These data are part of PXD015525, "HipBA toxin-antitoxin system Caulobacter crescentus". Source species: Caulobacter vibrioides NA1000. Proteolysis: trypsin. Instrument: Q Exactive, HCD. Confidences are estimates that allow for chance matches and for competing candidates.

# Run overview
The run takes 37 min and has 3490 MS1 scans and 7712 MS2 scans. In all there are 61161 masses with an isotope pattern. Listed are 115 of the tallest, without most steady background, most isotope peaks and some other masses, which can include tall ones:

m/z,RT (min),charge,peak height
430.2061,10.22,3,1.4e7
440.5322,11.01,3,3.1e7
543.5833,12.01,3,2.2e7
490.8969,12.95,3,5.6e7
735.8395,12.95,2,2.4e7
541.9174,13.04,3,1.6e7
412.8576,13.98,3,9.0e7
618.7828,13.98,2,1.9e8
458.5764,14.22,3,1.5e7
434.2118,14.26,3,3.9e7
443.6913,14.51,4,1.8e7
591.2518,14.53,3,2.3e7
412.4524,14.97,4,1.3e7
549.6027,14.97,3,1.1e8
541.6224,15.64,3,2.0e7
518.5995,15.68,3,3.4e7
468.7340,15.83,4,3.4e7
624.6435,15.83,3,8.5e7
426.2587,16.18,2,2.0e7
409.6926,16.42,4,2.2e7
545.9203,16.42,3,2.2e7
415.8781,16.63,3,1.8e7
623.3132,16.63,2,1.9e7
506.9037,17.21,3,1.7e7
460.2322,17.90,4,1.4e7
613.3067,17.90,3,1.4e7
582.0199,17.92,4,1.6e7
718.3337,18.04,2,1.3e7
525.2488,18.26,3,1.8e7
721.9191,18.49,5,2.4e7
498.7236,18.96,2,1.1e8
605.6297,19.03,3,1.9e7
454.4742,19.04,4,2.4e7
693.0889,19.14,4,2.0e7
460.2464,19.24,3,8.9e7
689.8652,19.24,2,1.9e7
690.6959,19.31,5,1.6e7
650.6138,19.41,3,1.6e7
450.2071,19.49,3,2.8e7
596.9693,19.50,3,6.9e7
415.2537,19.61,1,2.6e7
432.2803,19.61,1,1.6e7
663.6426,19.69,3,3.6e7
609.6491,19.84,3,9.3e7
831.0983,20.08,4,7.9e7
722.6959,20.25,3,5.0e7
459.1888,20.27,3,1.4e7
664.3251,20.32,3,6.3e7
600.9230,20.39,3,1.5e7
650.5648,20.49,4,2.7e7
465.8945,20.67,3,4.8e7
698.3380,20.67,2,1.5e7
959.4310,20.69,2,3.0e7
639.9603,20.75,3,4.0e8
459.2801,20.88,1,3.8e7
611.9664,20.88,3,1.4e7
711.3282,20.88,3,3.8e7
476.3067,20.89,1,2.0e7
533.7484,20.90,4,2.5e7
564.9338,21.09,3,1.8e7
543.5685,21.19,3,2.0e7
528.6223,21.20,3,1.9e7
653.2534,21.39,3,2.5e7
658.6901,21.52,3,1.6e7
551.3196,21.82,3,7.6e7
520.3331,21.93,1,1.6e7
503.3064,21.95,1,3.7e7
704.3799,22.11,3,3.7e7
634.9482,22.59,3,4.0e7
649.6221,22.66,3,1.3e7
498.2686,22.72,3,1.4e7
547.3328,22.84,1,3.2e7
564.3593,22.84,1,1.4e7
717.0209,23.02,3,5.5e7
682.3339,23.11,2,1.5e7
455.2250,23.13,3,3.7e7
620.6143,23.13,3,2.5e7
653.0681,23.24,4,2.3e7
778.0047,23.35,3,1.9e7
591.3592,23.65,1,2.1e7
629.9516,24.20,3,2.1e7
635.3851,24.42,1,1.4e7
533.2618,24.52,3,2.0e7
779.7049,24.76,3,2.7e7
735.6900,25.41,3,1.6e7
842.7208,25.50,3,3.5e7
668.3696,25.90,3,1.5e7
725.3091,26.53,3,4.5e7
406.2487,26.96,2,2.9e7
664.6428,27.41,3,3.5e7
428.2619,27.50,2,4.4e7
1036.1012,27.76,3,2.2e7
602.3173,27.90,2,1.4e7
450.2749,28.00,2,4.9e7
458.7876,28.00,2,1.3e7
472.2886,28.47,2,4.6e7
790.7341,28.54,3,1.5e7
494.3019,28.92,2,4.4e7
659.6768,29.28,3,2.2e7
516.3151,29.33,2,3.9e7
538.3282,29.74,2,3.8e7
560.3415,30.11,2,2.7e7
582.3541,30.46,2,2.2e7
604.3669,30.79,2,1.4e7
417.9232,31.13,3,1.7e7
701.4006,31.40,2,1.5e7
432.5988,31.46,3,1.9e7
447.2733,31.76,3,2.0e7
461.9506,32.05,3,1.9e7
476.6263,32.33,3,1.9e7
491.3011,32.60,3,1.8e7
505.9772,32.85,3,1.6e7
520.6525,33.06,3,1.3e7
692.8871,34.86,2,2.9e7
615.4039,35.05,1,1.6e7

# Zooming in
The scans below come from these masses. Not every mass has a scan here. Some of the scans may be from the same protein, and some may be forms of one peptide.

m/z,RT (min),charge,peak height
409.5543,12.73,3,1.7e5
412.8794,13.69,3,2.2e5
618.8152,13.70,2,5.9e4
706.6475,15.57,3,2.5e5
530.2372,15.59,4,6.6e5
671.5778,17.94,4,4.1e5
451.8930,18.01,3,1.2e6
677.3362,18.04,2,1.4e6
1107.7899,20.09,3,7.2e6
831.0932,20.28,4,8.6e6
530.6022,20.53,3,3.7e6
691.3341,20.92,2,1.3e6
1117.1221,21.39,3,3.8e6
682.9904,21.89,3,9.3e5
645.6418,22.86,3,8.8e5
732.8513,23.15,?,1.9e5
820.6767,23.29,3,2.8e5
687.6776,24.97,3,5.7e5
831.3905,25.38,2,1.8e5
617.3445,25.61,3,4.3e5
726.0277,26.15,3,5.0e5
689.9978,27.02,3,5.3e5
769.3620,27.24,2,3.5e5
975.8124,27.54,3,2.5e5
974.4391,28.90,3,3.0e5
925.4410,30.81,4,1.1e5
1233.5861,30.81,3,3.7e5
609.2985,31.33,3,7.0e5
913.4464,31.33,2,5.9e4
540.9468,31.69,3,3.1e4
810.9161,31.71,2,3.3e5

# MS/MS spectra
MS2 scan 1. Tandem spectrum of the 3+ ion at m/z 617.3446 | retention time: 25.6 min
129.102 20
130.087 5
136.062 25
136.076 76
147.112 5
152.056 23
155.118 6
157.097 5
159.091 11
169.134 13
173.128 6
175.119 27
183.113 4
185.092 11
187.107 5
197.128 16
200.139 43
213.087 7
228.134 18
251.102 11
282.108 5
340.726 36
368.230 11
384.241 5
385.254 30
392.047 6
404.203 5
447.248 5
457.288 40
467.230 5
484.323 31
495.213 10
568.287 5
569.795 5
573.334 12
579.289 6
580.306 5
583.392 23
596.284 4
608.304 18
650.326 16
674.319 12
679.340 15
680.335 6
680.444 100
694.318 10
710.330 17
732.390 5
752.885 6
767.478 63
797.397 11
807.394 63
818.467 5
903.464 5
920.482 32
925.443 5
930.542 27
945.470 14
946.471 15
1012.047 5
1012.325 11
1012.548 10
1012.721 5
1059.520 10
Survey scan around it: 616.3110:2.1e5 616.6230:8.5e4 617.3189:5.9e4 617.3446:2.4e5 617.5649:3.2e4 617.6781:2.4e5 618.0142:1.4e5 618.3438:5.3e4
Peptide: IEDHLAQIYSPVVPLR
P(correct): 99%
Interpreted peaks:
  175.119 y1
  385.254 y3
  484.323 y4
  583.392 y5
  680.444 y6
  340.726 y6^2
  767.478 y7
  384.241 y7^2
  930.542 y8
  608.304 b5
  679.340 b6
  807.394 b7
  404.203 b7^2
  920.482 b8
  368.230 y3-NH3
  903.464 b8-NH3
  580.306 a5
  157.097 internal SP-CO
  169.134 internal PV-CO
  185.092 internal SP
  197.128 internal PV
  251.102 internal YS
  136.076 imm(Y)

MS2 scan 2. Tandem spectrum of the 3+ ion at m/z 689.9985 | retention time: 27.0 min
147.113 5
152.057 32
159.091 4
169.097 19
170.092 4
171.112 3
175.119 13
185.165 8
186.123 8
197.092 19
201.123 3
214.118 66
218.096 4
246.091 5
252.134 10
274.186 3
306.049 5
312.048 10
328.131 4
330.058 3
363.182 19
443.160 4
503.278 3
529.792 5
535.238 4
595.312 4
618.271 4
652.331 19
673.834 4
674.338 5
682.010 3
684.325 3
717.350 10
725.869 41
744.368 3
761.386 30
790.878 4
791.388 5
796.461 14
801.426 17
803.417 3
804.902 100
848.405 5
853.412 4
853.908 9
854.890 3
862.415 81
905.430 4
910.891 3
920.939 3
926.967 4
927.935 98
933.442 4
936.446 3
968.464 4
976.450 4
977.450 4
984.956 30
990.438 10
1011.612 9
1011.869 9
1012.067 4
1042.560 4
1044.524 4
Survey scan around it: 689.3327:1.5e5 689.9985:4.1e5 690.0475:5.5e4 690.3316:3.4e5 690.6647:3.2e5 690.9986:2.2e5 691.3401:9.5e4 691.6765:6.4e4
Peptide: VNMDSAFNMTRPVIEGMR
P(correct): 99%
Interpreted peaks:
  175.119 y1
  363.182 y3
  801.426 y7
  529.792 y9^2
  595.312 y10^2
  652.331 y11^2
  725.869 y12^2
  761.386 y13^2
  804.902 y14^2
  862.415 y15^2
  927.935 y16^2
  984.956 y17^2
  214.118 b2
  853.412 b15^2
  717.350 y12-NH3^2
  853.908 y15-NH3^2
  976.450 y17-NH3^2
  197.092 b2-NH3
  328.131 b3-NH3
  443.160 b4-NH3
  186.123 a2
  684.325 precursor-NH3^3
  218.096 internal NM-CO
  246.091 internal NM

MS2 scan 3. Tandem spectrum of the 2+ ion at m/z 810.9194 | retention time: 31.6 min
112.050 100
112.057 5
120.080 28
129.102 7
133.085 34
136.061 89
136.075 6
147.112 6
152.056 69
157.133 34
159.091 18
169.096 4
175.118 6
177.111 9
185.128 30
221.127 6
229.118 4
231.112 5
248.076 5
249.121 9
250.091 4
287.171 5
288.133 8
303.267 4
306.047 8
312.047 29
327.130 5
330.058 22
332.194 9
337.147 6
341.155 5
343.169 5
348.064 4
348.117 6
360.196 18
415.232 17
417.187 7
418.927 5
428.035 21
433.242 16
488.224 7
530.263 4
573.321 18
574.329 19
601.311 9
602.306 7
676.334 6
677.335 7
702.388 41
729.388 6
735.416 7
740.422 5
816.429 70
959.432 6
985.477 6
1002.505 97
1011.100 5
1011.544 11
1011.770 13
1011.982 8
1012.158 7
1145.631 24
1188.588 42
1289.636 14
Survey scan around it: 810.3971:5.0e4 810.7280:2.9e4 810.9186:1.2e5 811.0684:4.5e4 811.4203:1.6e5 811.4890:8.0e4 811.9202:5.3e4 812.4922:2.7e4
Peptide: AIFTWWNGATLGQR
P(correct): 99%
Interpreted peaks:
  175.118 y1
  360.196 y3
  574.329 y5
  702.388 y7
  816.429 y8
  1002.505 y9
  1188.588 y10
  1289.636 y11
  185.128 b2
  332.194 b3
  433.242 b4
  343.169 y3-NH3
  985.477 y9-NH3
  415.232 b4-H2O
  601.311 b5-H2O
  959.432 b8-NH3
  157.133 a2
  221.127 internal FT-CO
  231.112 internal FT-H2O
  249.121 internal FT
  288.133 internal TW
  120.080 imm(F)
  159.091 imm(W)

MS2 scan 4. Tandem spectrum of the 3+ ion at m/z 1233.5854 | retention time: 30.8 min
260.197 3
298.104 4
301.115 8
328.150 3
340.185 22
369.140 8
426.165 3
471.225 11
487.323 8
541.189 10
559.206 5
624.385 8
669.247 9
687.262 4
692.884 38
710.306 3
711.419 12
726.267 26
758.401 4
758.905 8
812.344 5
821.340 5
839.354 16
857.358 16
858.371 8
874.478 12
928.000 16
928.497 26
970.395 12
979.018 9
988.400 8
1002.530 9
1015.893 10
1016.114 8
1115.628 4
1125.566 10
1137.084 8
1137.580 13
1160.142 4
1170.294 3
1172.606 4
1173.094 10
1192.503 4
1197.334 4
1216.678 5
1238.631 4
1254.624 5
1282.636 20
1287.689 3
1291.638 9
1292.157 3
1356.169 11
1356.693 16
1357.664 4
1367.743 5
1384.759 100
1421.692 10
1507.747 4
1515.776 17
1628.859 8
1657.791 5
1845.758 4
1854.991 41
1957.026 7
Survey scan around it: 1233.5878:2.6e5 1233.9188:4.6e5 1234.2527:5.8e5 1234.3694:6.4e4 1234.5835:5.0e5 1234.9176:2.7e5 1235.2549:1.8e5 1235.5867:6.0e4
Peptide: EEGAGDQGIMFGYASTETPELMPATLQYSHNILK
P(correct): 99%
Interpreted peaks:
  260.197 y2
  487.323 y4
  624.385 y5
  711.419 y6
  874.478 y7
  1002.530 y8
  1115.628 y9
  1216.678 y10
  1287.689 y11
  1384.759 y12
  692.884 y12^2
  1515.776 y13
  758.401 y13^2
  1628.859 y14
  1854.991 y16
  928.000 y16^2
  1137.084 y20^2
  1172.606 y21^2
  1282.636 y23^2
  1356.169 y24^2
  1421.692 y25^2
  559.206 b6
  687.262 b7
  857.358 b9
  988.400 b10
  1192.503 b12
  1367.743 y12-NH3
  298.104 b3-H2O
  369.140 b4-H2O
  426.165 b5-H2O
  541.189 b6-H2O
  669.247 b7-H2O
  726.267 b8-H2O
  839.354 b9-H2O
  970.395 b10-H2O
  301.115 internal GDQ
  328.150 internal ETP
  340.185 internal PEL
  471.225 internal PELM
  928.497 y16^2 13C
  1137.580 y20^2 13C

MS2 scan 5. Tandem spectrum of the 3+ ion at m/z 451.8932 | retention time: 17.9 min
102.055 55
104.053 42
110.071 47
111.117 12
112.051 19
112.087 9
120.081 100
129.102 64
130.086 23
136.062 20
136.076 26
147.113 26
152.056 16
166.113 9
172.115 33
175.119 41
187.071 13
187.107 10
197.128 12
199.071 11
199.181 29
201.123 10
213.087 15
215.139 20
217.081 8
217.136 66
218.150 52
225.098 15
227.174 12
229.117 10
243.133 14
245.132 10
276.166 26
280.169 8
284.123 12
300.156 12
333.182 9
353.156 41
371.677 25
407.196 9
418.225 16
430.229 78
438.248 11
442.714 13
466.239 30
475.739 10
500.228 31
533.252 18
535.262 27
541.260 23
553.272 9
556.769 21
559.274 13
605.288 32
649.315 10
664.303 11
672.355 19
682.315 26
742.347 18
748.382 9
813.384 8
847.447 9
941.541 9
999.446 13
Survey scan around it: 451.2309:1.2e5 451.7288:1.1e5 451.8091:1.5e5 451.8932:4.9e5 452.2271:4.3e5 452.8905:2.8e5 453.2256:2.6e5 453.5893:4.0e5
Peptide: HSGALSELEPDAK
P(correct): 99%
Interpreted peaks:
  147.113 y1
  218.150 y2
  430.229 y4
  559.274 y5
  672.355 y6
  225.098 b2
  353.156 b4
  466.239 b5
  553.272 b6
  682.315 b7
  129.102 y1-H2O
  130.086 y1-NH3
  201.123 y2-NH3
  541.260 y5-H2O
  535.262 b6-H2O
  664.303 b7-H2O
  438.248 a5
  284.123 internal PDA
  102.055 imm(E)
  110.071 imm(H)

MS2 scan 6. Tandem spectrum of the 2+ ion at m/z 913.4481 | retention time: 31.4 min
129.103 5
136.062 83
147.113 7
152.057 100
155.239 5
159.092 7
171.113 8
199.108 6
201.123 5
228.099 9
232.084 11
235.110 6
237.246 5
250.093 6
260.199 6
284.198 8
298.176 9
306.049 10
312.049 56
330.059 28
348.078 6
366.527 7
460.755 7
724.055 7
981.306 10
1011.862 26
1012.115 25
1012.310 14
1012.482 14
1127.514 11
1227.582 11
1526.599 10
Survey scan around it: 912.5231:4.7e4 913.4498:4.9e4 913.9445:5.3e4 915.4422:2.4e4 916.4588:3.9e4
Peptide: TPVWDYDHLYEFLK
P(correct): 90%
Interpreted peaks:
  147.113 y1
  260.199 y2
  199.108 b2
  298.176 b3
  1127.514 b9
  129.103 y1-H2O
  171.113 a2
  159.092 imm(W)

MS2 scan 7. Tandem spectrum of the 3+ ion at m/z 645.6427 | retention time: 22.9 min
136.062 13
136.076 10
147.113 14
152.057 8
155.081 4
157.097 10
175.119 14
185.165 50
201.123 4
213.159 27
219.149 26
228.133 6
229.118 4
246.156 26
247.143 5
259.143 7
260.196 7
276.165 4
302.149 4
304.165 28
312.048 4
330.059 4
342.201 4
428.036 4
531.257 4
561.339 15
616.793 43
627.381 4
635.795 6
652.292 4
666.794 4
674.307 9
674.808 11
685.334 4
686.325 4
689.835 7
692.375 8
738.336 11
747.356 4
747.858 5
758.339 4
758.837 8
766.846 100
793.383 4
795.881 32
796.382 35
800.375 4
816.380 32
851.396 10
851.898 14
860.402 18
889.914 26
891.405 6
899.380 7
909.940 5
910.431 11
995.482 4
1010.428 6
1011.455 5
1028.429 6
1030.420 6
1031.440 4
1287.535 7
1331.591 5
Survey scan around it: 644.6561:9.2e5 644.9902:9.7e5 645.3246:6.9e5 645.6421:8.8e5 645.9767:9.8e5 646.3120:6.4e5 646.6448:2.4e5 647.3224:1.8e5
Peptide: GVFVGQDGYGNRYFEAR
P(correct): 99%
Interpreted peaks:
  175.119 y1
  246.156 y2
  685.334 y5
  616.793 y10^2
  674.307 y11^2
  738.336 y12^2
  766.846 y13^2
  816.380 y14^2
  889.914 y15^2
  157.097 b2
  304.165 b3
  758.339 y13-NH3^2
  219.149 internal VF-CO
  247.143 internal VF
  136.076 imm(Y)
  674.808 y11^2 13C

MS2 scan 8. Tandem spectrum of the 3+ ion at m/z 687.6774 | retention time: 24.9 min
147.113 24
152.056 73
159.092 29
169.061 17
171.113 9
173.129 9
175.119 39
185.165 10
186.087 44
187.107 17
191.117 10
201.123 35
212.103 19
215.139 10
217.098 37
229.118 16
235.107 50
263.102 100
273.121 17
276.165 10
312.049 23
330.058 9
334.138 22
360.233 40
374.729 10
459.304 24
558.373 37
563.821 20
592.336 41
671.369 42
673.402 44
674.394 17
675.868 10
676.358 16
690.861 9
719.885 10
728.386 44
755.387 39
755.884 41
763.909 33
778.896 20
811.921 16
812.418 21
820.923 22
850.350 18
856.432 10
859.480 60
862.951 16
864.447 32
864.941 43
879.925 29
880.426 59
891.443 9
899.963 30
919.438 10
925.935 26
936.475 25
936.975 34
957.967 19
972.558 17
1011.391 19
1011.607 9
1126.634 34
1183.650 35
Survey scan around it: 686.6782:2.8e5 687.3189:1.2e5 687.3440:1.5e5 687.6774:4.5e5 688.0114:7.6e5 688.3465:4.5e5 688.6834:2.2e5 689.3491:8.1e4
Peptide: FDASNANGTGPGLWDVVGRK
P(correct): 99%
Interpreted peaks:
  147.113 y1
  360.233 y3
  459.304 y4
  558.373 y5
  673.402 y6
  859.480 y7
  972.558 y8
  1126.634 y10
  563.821 y10^2
  1183.650 y11
  592.336 y11^2
  671.369 y13^2
  728.386 y14^2
  763.909 y15^2
  820.923 y16^2
  864.447 y17^2
  899.963 y18^2
  263.102 b2
  334.138 b3
  957.967 b19^2
  719.885 y14-NH3^2
  755.387 y15-NH3^2
  811.921 y16-H2O^2
  812.418 y16-NH3^2
  891.443 y18-NH3^2
  235.107 a2
  171.113 internal GL
  186.087 internal NA
  212.103 internal GPG
  273.121 internal ASN
  159.092 imm(W)
  755.884 y15-NH3^2 13C
  864.941 y17^2 13C

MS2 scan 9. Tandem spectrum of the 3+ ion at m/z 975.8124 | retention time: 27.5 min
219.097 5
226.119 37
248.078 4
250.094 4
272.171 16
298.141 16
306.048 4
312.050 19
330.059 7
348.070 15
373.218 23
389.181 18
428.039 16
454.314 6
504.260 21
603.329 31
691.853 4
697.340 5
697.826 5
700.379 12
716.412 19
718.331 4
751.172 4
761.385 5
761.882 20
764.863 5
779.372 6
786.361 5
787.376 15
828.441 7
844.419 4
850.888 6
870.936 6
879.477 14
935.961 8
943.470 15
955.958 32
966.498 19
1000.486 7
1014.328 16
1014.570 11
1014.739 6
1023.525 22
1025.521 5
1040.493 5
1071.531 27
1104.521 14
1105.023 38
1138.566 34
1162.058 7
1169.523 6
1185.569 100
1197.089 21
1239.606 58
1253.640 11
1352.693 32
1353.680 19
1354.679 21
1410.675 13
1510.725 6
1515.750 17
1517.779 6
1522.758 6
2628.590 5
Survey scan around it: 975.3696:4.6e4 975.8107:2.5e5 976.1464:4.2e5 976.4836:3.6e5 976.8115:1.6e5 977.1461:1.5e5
Peptide: RLAIMDQDGANPQYLTDGSYIVMTPR
P(correct): 99%
Interpreted peaks:
  272.171 y2
  373.218 y3
  504.260 y4
  603.329 y5
  716.412 y6
  879.477 y7
  966.498 y8
  1023.525 y9
  1138.566 y10
  1239.606 y11
  1352.693 y12
  1515.750 y13
  870.936 y15^2
  454.314 b4
  700.379 b6
  828.441 b7
  943.470 b8
  1000.486 b9
  1071.531 b10
  1185.569 b11
  1410.675 b13
  787.376 b14^2
  1162.058 b21^2
  1040.493 y19-H2O^2
  1104.521 y20-H2O^2
  1105.023 y20-NH3^2
  697.340 b13-NH3^2
  226.119 internal PQ
  389.181 internal PQY

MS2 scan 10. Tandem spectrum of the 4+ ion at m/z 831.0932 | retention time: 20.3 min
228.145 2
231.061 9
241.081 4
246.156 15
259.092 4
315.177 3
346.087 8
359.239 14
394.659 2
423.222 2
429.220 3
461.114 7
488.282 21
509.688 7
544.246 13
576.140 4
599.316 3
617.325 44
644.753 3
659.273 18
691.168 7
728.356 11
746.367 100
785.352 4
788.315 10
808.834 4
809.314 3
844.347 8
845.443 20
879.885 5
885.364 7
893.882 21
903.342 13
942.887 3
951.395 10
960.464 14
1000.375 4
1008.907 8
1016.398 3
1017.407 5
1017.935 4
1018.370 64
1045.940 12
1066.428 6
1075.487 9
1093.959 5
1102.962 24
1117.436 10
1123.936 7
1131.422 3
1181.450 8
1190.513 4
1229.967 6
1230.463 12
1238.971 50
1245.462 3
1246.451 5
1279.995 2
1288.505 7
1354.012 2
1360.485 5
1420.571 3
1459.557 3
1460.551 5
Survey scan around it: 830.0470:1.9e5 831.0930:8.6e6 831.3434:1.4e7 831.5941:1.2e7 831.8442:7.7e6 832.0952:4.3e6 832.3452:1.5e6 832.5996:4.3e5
Peptide: RASGGDDEDDVNGGDRAVDDDDDDVEEELAR
P(correct): 99%
Interpreted peaks:
  246.156 y2
  359.239 y3
  488.282 y4
  617.325 y5
  746.367 y6
  845.443 y7
  423.222 y7^2
  960.464 y8
  1075.487 y9
  1190.513 y10
  1420.571 y12
  1045.940 y19^2
  1102.962 y20^2
  228.145 b2
  315.177 b3
  429.220 b5
  544.246 b6
  659.273 b7
  788.315 b8
  394.659 b8^2
  903.342 b9
  1018.370 b10
  509.688 b10^2
  1117.436 b11
  1288.505 b13
  644.753 b13^2
  1460.551 b15
  808.834 b16^2
  844.347 b17^2
  893.882 b18^2
  951.395 b19^2
  1008.907 b20^2
  1066.428 b21^2
  1123.936 b22^2
  1181.450 b23^2
  1238.971 b24^2
  599.316 y5-H2O
  728.356 y6-H2O
  1093.959 y20-H2O^2
  885.364 b18-NH3^2
  942.887 b19-NH3^2
  1229.967 b24-H2O^2
  231.061 internal DD
  241.081 internal EE-H2O
  259.092 internal EE
  346.087 internal DDD
  461.114 internal DDDD
  1230.463 b24-H2O^2 13C

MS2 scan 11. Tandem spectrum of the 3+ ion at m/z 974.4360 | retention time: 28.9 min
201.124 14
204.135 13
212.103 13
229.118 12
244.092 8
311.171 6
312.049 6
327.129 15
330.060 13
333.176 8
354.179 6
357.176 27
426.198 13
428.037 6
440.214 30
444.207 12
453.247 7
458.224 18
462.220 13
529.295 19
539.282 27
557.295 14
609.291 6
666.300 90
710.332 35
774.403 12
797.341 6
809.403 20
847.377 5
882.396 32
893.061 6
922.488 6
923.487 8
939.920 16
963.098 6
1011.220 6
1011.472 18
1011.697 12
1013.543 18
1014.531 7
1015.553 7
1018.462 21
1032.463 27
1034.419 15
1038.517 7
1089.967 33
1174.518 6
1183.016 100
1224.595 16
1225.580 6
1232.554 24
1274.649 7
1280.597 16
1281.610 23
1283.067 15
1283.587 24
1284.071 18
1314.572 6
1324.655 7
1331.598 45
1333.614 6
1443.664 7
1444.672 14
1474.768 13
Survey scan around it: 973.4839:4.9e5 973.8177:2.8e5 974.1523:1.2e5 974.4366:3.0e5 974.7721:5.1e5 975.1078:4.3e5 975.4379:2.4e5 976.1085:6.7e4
Peptide: LDQTVWDNADAVFDPTDEDEAGRWR
P(correct): 99%
Interpreted peaks:
  774.403 y6
  1018.462 y8
  1331.598 y11
  666.300 y11^2
  797.341 y13^2
  882.396 y15^2
  939.920 y16^2
  1032.463 y18^2
  1089.967 y19^2
  1183.016 y20^2
  1232.554 y21^2
  1283.067 y22^2
  229.118 b2
  357.176 b3
  458.224 b4
  557.295 b5
  1314.572 y11-NH3
  1174.518 y20-NH3^2
  440.214 b4-H2O
  539.282 b5-H2O
  201.124 a2
  529.295 a5
  244.092 internal DQ
  444.207 internal DQTV

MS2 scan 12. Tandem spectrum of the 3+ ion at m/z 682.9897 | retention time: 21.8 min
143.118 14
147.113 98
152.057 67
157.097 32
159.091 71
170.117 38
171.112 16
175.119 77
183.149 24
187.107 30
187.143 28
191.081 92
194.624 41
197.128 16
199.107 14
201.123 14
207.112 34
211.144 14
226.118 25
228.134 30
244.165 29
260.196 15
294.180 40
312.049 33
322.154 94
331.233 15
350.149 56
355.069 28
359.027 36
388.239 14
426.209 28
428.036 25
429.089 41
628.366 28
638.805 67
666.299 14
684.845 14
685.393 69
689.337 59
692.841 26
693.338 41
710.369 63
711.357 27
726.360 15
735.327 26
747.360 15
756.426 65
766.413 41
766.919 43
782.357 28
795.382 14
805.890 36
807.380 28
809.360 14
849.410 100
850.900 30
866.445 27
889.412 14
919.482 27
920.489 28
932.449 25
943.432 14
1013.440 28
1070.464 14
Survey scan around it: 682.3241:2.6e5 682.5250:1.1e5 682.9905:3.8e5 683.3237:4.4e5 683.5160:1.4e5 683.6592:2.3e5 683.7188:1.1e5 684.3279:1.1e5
Peptide: YWSPEHQEAYAGPAEALK
P(correct): 99%
Interpreted peaks:
  147.113 y1
  260.196 y2
  331.233 y3
  628.366 y6
  685.393 y7
  756.426 y8
  919.482 y9
  692.841 y13^2
  805.890 y15^2
  849.410 y16^2
  350.149 b2
  322.154 a2
  226.118 internal AGP
  159.091 imm(W)
  693.338 y13^2 13C
  920.489 y9 13C

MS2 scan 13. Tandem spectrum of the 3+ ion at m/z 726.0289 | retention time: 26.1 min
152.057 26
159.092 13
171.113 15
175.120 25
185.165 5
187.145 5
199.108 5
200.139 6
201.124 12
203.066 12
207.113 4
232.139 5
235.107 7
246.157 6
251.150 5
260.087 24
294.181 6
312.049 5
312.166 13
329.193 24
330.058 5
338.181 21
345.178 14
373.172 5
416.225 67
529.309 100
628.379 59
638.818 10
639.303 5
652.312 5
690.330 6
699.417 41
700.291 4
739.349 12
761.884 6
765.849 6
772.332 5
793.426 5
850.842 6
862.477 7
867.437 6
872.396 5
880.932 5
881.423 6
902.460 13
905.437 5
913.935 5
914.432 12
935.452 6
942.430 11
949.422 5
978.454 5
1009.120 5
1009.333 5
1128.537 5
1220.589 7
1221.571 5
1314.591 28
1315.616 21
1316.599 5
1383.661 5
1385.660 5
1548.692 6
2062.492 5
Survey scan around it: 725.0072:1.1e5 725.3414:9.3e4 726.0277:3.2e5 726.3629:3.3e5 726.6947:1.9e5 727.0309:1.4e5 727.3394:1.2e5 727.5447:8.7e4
Peptide: SDGLAVLHYGDGEYAVLSPGR
P(correct): 99%
Interpreted peaks:
  175.120 y1
  232.139 y2
  329.193 y3
  416.225 y4
  529.309 y5
  628.379 y6
  699.417 y7
  862.477 y8
  1220.589 y12
  1383.661 y13
  902.460 y17^2
  203.066 b2
  260.087 b3
  373.172 b4
  793.426 b8
  1128.537 b11
  1314.591 b13
  1548.692 b15
  880.932 b17^2
  312.166 y3-NH3
  765.849 b15-H2O^2
  345.178 a4
  171.113 internal GL
  201.124 internal LS
  207.113 internal YA-CO
  235.107 internal YA
  251.150 internal LH

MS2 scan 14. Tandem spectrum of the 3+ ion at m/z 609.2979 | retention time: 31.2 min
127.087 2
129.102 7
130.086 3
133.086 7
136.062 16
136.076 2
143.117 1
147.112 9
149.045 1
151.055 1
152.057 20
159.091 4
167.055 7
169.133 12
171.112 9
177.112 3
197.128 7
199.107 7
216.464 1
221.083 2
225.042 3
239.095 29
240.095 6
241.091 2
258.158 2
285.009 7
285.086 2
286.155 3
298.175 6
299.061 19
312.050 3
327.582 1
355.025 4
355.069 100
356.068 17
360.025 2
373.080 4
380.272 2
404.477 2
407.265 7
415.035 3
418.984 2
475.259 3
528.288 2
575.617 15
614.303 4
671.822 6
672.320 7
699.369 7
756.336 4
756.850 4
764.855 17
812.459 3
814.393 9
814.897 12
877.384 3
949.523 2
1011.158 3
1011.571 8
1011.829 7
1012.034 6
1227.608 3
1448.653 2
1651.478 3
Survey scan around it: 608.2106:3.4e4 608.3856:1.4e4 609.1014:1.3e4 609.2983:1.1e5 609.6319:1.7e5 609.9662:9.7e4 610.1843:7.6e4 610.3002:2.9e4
Same neutral mass as scan 6, at another charge and at about the same time. Shared peaks include that scan's b2, b3 and y1.
Peptide: TPVWDYDHLYEFLK
P(correct): 99%
Interpreted peaks:
  147.112 y1
  407.265 y3
  699.369 y5
  812.459 y6
  949.523 y7
  475.259 y7^2
  1227.608 y9
  614.303 y9^2
  671.822 y10^2
  764.855 y11^2
  814.393 y12^2
  575.617 y13^3
  199.107 b2
  298.175 b3
  877.384 b7
  129.102 y1-H2O
  130.086 y1-NH3
  756.336 y11-NH3^2
  171.112 a2
  136.076 imm(Y)
  159.091 imm(W)
  672.320 y10^2 13C
  814.897 y12^2 13C

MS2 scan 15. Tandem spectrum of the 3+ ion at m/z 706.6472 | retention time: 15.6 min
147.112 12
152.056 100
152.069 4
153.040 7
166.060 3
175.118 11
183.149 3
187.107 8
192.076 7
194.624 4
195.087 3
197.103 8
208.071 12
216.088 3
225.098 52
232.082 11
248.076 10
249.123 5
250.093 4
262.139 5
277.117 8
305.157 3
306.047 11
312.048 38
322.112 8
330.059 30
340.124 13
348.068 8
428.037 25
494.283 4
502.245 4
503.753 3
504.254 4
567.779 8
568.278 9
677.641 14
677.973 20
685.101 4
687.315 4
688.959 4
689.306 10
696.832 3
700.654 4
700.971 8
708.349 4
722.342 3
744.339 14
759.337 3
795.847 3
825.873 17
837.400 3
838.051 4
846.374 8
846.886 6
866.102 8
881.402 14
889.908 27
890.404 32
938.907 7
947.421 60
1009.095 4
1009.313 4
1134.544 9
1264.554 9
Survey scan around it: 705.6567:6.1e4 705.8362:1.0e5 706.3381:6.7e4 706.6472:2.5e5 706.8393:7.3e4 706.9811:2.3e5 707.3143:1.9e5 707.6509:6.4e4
Peptide: SHDQYNTTVYGQDDRYR
P(correct): 99%
Interpreted peaks:
  175.118 y1
  494.283 y3
  305.157 y4^2
  687.315 y11^2
  744.339 y12^2
  825.873 y13^2
  889.908 y14^2
  947.421 y15^2
  225.098 b2
  340.124 b3
  881.402 y14-NH3^2
  938.907 y15-NH3^2
  322.112 b3-H2O
  197.103 a2
  700.971 precursor-NH3^3
  890.404 y14^2 13C

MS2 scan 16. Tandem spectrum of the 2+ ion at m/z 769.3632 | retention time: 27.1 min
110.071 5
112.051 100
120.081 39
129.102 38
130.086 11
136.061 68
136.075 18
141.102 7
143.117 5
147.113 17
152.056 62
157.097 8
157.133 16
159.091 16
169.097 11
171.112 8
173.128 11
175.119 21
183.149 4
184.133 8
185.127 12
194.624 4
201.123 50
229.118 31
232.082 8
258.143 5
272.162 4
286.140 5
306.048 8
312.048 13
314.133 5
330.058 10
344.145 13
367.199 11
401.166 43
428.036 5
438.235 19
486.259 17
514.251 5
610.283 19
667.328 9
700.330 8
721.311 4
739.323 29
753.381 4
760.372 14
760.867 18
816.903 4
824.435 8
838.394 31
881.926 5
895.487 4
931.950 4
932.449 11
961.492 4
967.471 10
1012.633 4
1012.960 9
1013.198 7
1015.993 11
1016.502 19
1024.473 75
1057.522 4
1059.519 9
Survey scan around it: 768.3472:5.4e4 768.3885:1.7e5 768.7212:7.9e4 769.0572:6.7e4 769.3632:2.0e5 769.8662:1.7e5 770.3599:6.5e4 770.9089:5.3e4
Peptide: DLDGIWVEGDAGYK
P(correct): 99%
Interpreted peaks:
  147.113 y1
  367.199 y3
  438.235 y4
  610.283 y6
  739.323 y7
  838.394 y8
  1024.473 y9
  229.118 b2
  344.145 b3
  401.166 b4
  514.251 b5
  700.330 b6
  129.102 y1-H2O
  130.086 y1-NH3
  721.311 y7-H2O
  201.123 a2
  486.259 a5
  286.140 internal LDG
  136.075 imm(Y)
  159.091 imm(W)

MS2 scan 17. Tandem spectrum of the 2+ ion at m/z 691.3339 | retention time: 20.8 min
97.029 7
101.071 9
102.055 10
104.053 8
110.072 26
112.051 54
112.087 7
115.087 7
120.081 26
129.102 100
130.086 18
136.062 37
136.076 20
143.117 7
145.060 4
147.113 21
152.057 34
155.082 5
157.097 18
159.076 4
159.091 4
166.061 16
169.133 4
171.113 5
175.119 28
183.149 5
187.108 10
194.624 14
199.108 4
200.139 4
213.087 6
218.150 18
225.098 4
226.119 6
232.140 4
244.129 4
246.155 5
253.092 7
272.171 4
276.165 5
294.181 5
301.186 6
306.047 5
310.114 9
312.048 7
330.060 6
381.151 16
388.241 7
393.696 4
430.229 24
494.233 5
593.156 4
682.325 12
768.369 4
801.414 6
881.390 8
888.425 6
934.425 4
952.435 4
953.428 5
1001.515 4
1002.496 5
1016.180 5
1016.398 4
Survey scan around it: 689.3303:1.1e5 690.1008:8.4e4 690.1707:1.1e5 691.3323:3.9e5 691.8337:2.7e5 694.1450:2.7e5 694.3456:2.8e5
Relative to scan 5, the neutral mass is about 28.00 Da heavier. Recurring here: scan 5's y1, y2 and y4. Shifted by that mass: that scan's b2 to 253.092, b4 to 381.151, b5 to 494.233.
Peptide: (+27.99)-HSGALSELEPDAK
P(correct): 90%
Interpreted peaks:
  147.113 y1
  218.150 y2
  430.229 y4
  888.425 y8
  1001.515 y9
  166.061 b1
  253.092 b2
  310.114 b3
  381.151 b4
  494.233 b5
  952.435 b9
  129.102 y1-H2O
  130.086 y1-NH3
  200.139 y2-H2O
  934.425 b9-H2O
  225.098 a2
  682.325 precursor-H2O^2
  102.055 imm(E)
  110.072 imm(H)

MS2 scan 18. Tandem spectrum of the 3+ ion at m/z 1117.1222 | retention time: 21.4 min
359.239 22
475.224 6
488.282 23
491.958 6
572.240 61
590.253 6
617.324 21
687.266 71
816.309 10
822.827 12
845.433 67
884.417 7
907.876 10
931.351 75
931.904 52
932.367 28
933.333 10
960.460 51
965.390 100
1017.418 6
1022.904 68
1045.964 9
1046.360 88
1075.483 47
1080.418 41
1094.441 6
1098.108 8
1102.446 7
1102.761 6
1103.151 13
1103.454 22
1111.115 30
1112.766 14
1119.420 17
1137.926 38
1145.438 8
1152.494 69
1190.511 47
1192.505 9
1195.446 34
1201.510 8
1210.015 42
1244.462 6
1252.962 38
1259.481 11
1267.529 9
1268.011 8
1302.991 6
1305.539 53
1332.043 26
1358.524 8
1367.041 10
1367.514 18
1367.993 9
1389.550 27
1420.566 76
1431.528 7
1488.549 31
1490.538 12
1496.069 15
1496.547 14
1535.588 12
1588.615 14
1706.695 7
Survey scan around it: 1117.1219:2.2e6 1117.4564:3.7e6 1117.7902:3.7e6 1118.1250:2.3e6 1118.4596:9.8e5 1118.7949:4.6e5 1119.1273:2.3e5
Peptide: (+27.99)-RASGGDDEDDVNGGDRAVDDDDDDVEEELAR
P(correct): 25%
Close rivals: RAS(+27.99)GGDDEDDVNGGDRAVDDDDDDVEEELAR 10%; other 65%
Same sequence; the site is what is uncertain.
Interpreted peaks (first sequence):
  359.239 y3
  488.282 y4
  617.324 y5
  845.433 y7
  960.460 y8
  1075.483 y9
  1190.511 y10
  1305.539 y11
  1420.566 y12
  1535.588 y13
  1017.418 y18^2
  1152.494 y21^2
  1210.015 y22^2
  1267.529 y23^2
  1332.043 y24^2
  1389.550 y25^2
  572.240 b6
  687.266 b7
  816.309 b8
  1046.360 b10
  1145.438 b11
  1259.481 b12
  1488.549 b15
  822.827 b16^2
  907.876 b18^2
  965.390 b19^2
  1022.904 b20^2
  1080.418 b21^2
  1137.926 b22^2
  1195.446 b23^2
  1252.962 b24^2
  1431.528 b27^2
  1496.069 b28^2
  1094.441 y20-NH3^2
  1201.510 y22-NH3^2
  1244.462 b24-NH3^2
  1111.115 precursor-H2O^3

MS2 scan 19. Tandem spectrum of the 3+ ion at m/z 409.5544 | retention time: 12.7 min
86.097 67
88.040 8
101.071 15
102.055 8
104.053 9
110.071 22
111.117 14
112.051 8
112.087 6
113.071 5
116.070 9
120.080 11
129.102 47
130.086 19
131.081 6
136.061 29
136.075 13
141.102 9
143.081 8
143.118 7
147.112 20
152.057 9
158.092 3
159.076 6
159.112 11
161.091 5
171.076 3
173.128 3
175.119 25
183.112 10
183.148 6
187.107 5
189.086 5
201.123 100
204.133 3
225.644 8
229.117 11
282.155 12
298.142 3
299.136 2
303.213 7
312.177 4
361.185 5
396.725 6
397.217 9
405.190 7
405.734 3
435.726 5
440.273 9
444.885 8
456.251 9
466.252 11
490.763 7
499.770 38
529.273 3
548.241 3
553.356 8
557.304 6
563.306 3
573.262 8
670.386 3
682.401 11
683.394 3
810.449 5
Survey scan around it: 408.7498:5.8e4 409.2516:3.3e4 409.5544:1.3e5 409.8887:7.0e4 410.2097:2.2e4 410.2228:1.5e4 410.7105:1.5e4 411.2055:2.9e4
Peptide: DLSTQELHRK
P(correct): 99%
Interpreted peaks:
  147.112 y1
  303.213 y2
  440.273 y3
  553.356 y4
  682.401 y5
  810.449 y6
  405.734 y6^2
  456.251 y7^2
  499.770 y8^2
  229.117 b2
  129.102 y1-H2O
  130.086 y1-NH3
  396.725 y6-H2O^2
  397.217 y6-NH3^2
  490.763 y8-H2O^2
  298.142 b3-H2O
  88.040 a1
  201.123 a2
  161.091 internal ST-CO
  171.076 internal ST-H2O
  189.086 internal ST
  86.097 imm(L/I)
  101.071 imm(Q)
  102.055 imm(E)
  110.071 imm(H)
  112.087 imm(R-NH3)

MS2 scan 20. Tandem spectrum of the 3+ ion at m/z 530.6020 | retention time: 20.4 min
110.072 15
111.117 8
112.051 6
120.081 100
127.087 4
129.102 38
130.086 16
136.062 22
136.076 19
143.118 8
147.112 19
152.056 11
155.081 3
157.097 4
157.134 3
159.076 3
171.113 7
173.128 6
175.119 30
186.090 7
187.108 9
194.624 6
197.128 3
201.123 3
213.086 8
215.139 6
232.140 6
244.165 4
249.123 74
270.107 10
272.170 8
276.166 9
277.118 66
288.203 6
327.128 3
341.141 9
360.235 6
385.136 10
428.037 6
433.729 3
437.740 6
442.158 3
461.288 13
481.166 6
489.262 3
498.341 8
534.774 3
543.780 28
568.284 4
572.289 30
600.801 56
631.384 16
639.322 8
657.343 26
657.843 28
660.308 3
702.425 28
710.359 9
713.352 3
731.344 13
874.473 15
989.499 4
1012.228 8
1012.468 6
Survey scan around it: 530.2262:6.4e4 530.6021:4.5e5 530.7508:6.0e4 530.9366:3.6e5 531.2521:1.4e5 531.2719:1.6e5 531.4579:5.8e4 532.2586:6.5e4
Peptide: FEIGGPDGDAGLTGRK
P(correct): 99%
Interpreted peaks:
  147.112 y1
  360.235 y3
  631.384 y6
  702.425 y7
  874.473 y9
  437.740 y9^2
  989.499 y10
  543.780 y11^2
  572.289 y12^2
  600.801 y13^2
  657.343 y14^2
  277.118 b2
  129.102 y1-H2O
  130.086 y1-NH3
  534.774 y11-H2O^2
  249.123 a2
  127.087 internal GP-CO
  143.118 internal IG-CO
  155.081 internal GP
  159.076 internal TG
  171.113 internal IG
  197.128 internal LT-H2O
  213.086 internal PD
  215.139 internal LT
  270.107 internal GPD
  327.128 internal GGPD
  385.136 internal PDGD
  120.081 imm(F)
  657.843 y14^2 13C

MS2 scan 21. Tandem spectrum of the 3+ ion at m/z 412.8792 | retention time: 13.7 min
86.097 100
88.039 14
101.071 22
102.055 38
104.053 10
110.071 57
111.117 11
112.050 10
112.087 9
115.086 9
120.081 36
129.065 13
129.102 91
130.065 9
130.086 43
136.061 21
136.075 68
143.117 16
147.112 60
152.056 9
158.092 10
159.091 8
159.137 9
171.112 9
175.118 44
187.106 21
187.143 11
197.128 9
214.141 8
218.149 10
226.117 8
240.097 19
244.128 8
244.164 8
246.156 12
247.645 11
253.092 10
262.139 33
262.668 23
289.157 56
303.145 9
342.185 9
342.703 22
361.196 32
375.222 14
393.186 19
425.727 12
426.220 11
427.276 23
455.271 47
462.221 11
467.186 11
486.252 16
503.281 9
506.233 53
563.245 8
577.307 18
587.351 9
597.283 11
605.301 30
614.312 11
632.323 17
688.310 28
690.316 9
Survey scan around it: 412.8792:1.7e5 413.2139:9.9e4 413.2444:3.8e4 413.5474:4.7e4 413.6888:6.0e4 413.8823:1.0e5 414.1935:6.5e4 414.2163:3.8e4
Peptide: YREGVEQIDK
P(correct): 99%
Interpreted peaks:
  147.112 y1
  262.139 y2
  375.222 y3
  503.281 y4
  632.323 y5
  506.233 b4
  605.301 b5
  129.102 y1-H2O
  130.086 y1-NH3
  244.128 y2-H2O
  486.252 y4-NH3
  614.312 y5-H2O
  303.145 b2-NH3
  577.307 a5
  86.097 imm(L/I)
  88.039 imm(D)
  101.071 imm(Q)
  102.055 imm(E)
  112.087 imm(R-NH3)
  136.075 imm(Y)

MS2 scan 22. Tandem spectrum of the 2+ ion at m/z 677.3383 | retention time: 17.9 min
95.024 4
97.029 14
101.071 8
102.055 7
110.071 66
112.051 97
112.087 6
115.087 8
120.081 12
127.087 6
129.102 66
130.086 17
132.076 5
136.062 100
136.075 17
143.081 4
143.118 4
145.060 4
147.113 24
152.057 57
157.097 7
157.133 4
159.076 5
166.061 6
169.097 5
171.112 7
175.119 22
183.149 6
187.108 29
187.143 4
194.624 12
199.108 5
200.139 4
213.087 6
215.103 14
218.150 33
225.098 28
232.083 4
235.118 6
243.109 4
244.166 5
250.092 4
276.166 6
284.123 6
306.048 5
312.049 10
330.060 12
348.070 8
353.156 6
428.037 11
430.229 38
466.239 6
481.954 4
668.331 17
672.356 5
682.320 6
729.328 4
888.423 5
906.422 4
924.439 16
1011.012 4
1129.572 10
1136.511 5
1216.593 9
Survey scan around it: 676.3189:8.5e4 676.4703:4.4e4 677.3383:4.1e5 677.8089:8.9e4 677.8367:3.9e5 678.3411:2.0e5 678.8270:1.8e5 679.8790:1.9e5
The same neutral mass as scan 5, in a different charge state and at about the same time. Shared peaks include scan 5's b2, b4, b5, b7, y1, y2, y4 and y6.
Peptide: HSGALSELEPDAK
P(correct): 99%
Interpreted peaks:
  147.113 y1
  218.150 y2
  430.229 y4
  672.356 y6
  888.423 y8
  1129.572 y11
  1216.593 y12
  225.098 b2
  353.156 b4
  466.239 b5
  682.320 b7
  924.439 b9
  1136.511 b11
  129.102 y1-H2O
  130.086 y1-NH3
  200.139 y2-H2O
  906.422 b9-H2O
  668.331 precursor-H2O^2
  284.123 internal PDA
  102.055 imm(E)
  110.071 imm(H)

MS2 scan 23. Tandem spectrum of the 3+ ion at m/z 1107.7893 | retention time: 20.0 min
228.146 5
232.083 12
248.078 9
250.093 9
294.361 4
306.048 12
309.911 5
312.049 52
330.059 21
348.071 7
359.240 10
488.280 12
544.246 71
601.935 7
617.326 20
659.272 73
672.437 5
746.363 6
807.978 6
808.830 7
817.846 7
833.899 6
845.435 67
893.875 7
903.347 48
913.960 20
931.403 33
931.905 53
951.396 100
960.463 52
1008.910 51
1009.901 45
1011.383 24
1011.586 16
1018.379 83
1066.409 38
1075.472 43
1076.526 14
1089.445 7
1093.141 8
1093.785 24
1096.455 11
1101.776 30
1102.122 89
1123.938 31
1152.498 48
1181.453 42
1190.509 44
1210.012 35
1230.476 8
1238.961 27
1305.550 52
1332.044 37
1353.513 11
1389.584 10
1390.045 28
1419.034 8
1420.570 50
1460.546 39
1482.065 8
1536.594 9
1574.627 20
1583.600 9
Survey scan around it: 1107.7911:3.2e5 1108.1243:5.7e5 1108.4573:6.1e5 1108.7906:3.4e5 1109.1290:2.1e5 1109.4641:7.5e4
The same neutral mass as scan 10, at another charge and at about the same time. The peaks in common include scan 10's y3, y4, y5, y6, y7, y8, y10 and y12.
Peptide: RASGGDDEDDVNGGDRAVDDDDDDVEEELAR
P(correct): 99%
Interpreted peaks:
  359.240 y3
  488.280 y4
  617.326 y5
  746.363 y6
  845.435 y7
  960.463 y8
  1190.509 y10
  1305.550 y11
  1420.570 y12
  817.846 y14^2
  931.403 y16^2
  1152.498 y21^2
  1210.012 y22^2
  1332.044 y24^2
  228.146 b2
  544.246 b6
  659.272 b7
  903.347 b9
  1018.379 b10
  1460.546 b15
  808.830 b16^2
  893.875 b18^2
  951.396 b19^2
  1008.910 b20^2
  1066.409 b21^2
  1123.938 b22^2
  1181.453 b23^2
  1238.961 b24^2
  1482.065 b28^2
  1574.627 y30-NH3^2
  1101.776 precursor-H2O^3
  1102.122 precursor-NH3^3
  931.905 y16^2 13C

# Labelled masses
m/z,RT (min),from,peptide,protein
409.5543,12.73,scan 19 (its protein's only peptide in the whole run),DLSTQELHRK,Uncharacterized protein (A0A0H3C499) (rests on one peptide)
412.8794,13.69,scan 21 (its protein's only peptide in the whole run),YREGVEQIDK,PilF-related tetratricopeptide repeat protein (A0A0H3C9T5) (rests on one peptide)
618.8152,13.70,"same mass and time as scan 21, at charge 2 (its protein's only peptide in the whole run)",YREGVEQIDK,PilF-related tetratricopeptide repeat protein (A0A0H3C9T5) (rests on one peptide)
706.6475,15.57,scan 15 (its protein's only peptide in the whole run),SHDQYNTTVYGQDDRYR,NAD-dependent formate dehydrogenase alpha subunit (A0A0H3C930) (rests on one peptide)
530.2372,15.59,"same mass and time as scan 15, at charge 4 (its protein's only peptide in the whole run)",SHDQYNTTVYGQDDRYR,NAD-dependent formate dehydrogenase alpha subunit (A0A0H3C930) (rests on one peptide)
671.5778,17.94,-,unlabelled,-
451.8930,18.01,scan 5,HSGALSELEPDAK,metK
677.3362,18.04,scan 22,HSGALSELEPDAK,metK
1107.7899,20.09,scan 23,RASGGDDEDDVNGGDRAVDDDDDDVEEELAR,rne
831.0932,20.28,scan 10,RASGGDDEDDVNGGDRAVDDDDDDVEEELAR,rne
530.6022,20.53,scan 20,FEIGGPDGDAGLTGRK,metK
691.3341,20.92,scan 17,(+27.99)-HSGALSELEPDAK,metK
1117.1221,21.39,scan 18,(+27.99)-RASGGDDEDDVNGGDRAVDDDDDDVEEELAR (only a guess),"rne, if the peptide is right"
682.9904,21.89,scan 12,YWSPEHQEAYAGPAEALK,DUF2093 domain-containing protein (A0A0H3CA61)
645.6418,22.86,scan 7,GVFVGQDGYGNRYFEAR,NADH dehydrogenase (A0A0H3C8M7)
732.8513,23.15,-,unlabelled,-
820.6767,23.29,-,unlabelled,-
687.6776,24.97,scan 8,FDASNANGTGPGLWDVVGRK,Cytochrome c2 (A0A0H3CC26)
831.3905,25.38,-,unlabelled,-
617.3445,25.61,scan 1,IEDHLAQIYSPVVPLR,rne
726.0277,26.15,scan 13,SDGLAVLHYGDGEYAVLSPGR,DUF2093 domain-containing protein (A0A0H3CA61)
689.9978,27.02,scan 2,VNMDSAFNMTRPVIEGMR,Acetoacetyl-CoA reductase (A0A0H3C629)
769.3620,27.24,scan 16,DLDGIWVEGDAGYK,rne
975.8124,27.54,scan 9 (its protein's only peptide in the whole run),RLAIMDQDGANPQYLTDGSYIVMTPR,tolB (rests on one peptide)
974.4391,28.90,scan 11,LDQTVWDNADAVFDPTDEDEAGRWR,Methyltransferase (A0A0H3C7H4)
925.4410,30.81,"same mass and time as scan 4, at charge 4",EEGAGDQGIMFGYASTETPELMPATLQYSHNILK,metK
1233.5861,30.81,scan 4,EEGAGDQGIMFGYASTETPELMPATLQYSHNILK,metK
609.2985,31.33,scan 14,TPVWDYDHLYEFLK,Cytochrome c2 (A0A0H3CC26)
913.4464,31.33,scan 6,TPVWDYDHLYEFLK,Cytochrome c2 (A0A0H3CC26)
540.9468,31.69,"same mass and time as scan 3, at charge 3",AIFTWWNGATLGQR,NADH dehydrogenase (A0A0H3C8M7)
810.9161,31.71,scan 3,AIFTWWNGATLGQR,NADH dehydrogenase (A0A0H3C8M7)

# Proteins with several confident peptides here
- Scans 1, 10, 16 and 23: 3 peptides of Ribonuclease E (rne, A0A0H3CAR6). These scans cover residues 106-136, 283-296 and 328-343 of its 898 residues. Scan 18 may belong here too.
- Scans 3 and 7: 2 peptides of NADH dehydrogenase (CCNA_01964, A0A0H3C8M7). These scans cover residues 4-17 and 24-40 of its 131 residues.
- Scans 4, 5, 17, 20 and 22: 3 peptides of Methionine adenosyltransferase (metK, A0A0H3C5U2). These scans cover residues 129-162, 169-181 and 251-266 of its 407 residues.
- Scans 6, 8 and 14: 2 peptides of Cytochrome c2 (CCNA_03030, A0A0H3CC26). These scans cover residues 87-106 and 126-139 of its 228 residues.
- Scans 12 and 13: 2 peptides of DUF2093 domain-containing protein (CCNA_02330, A0A0H3CA61). These scans cover residues 11-31 and 49-66 of its 71 residues.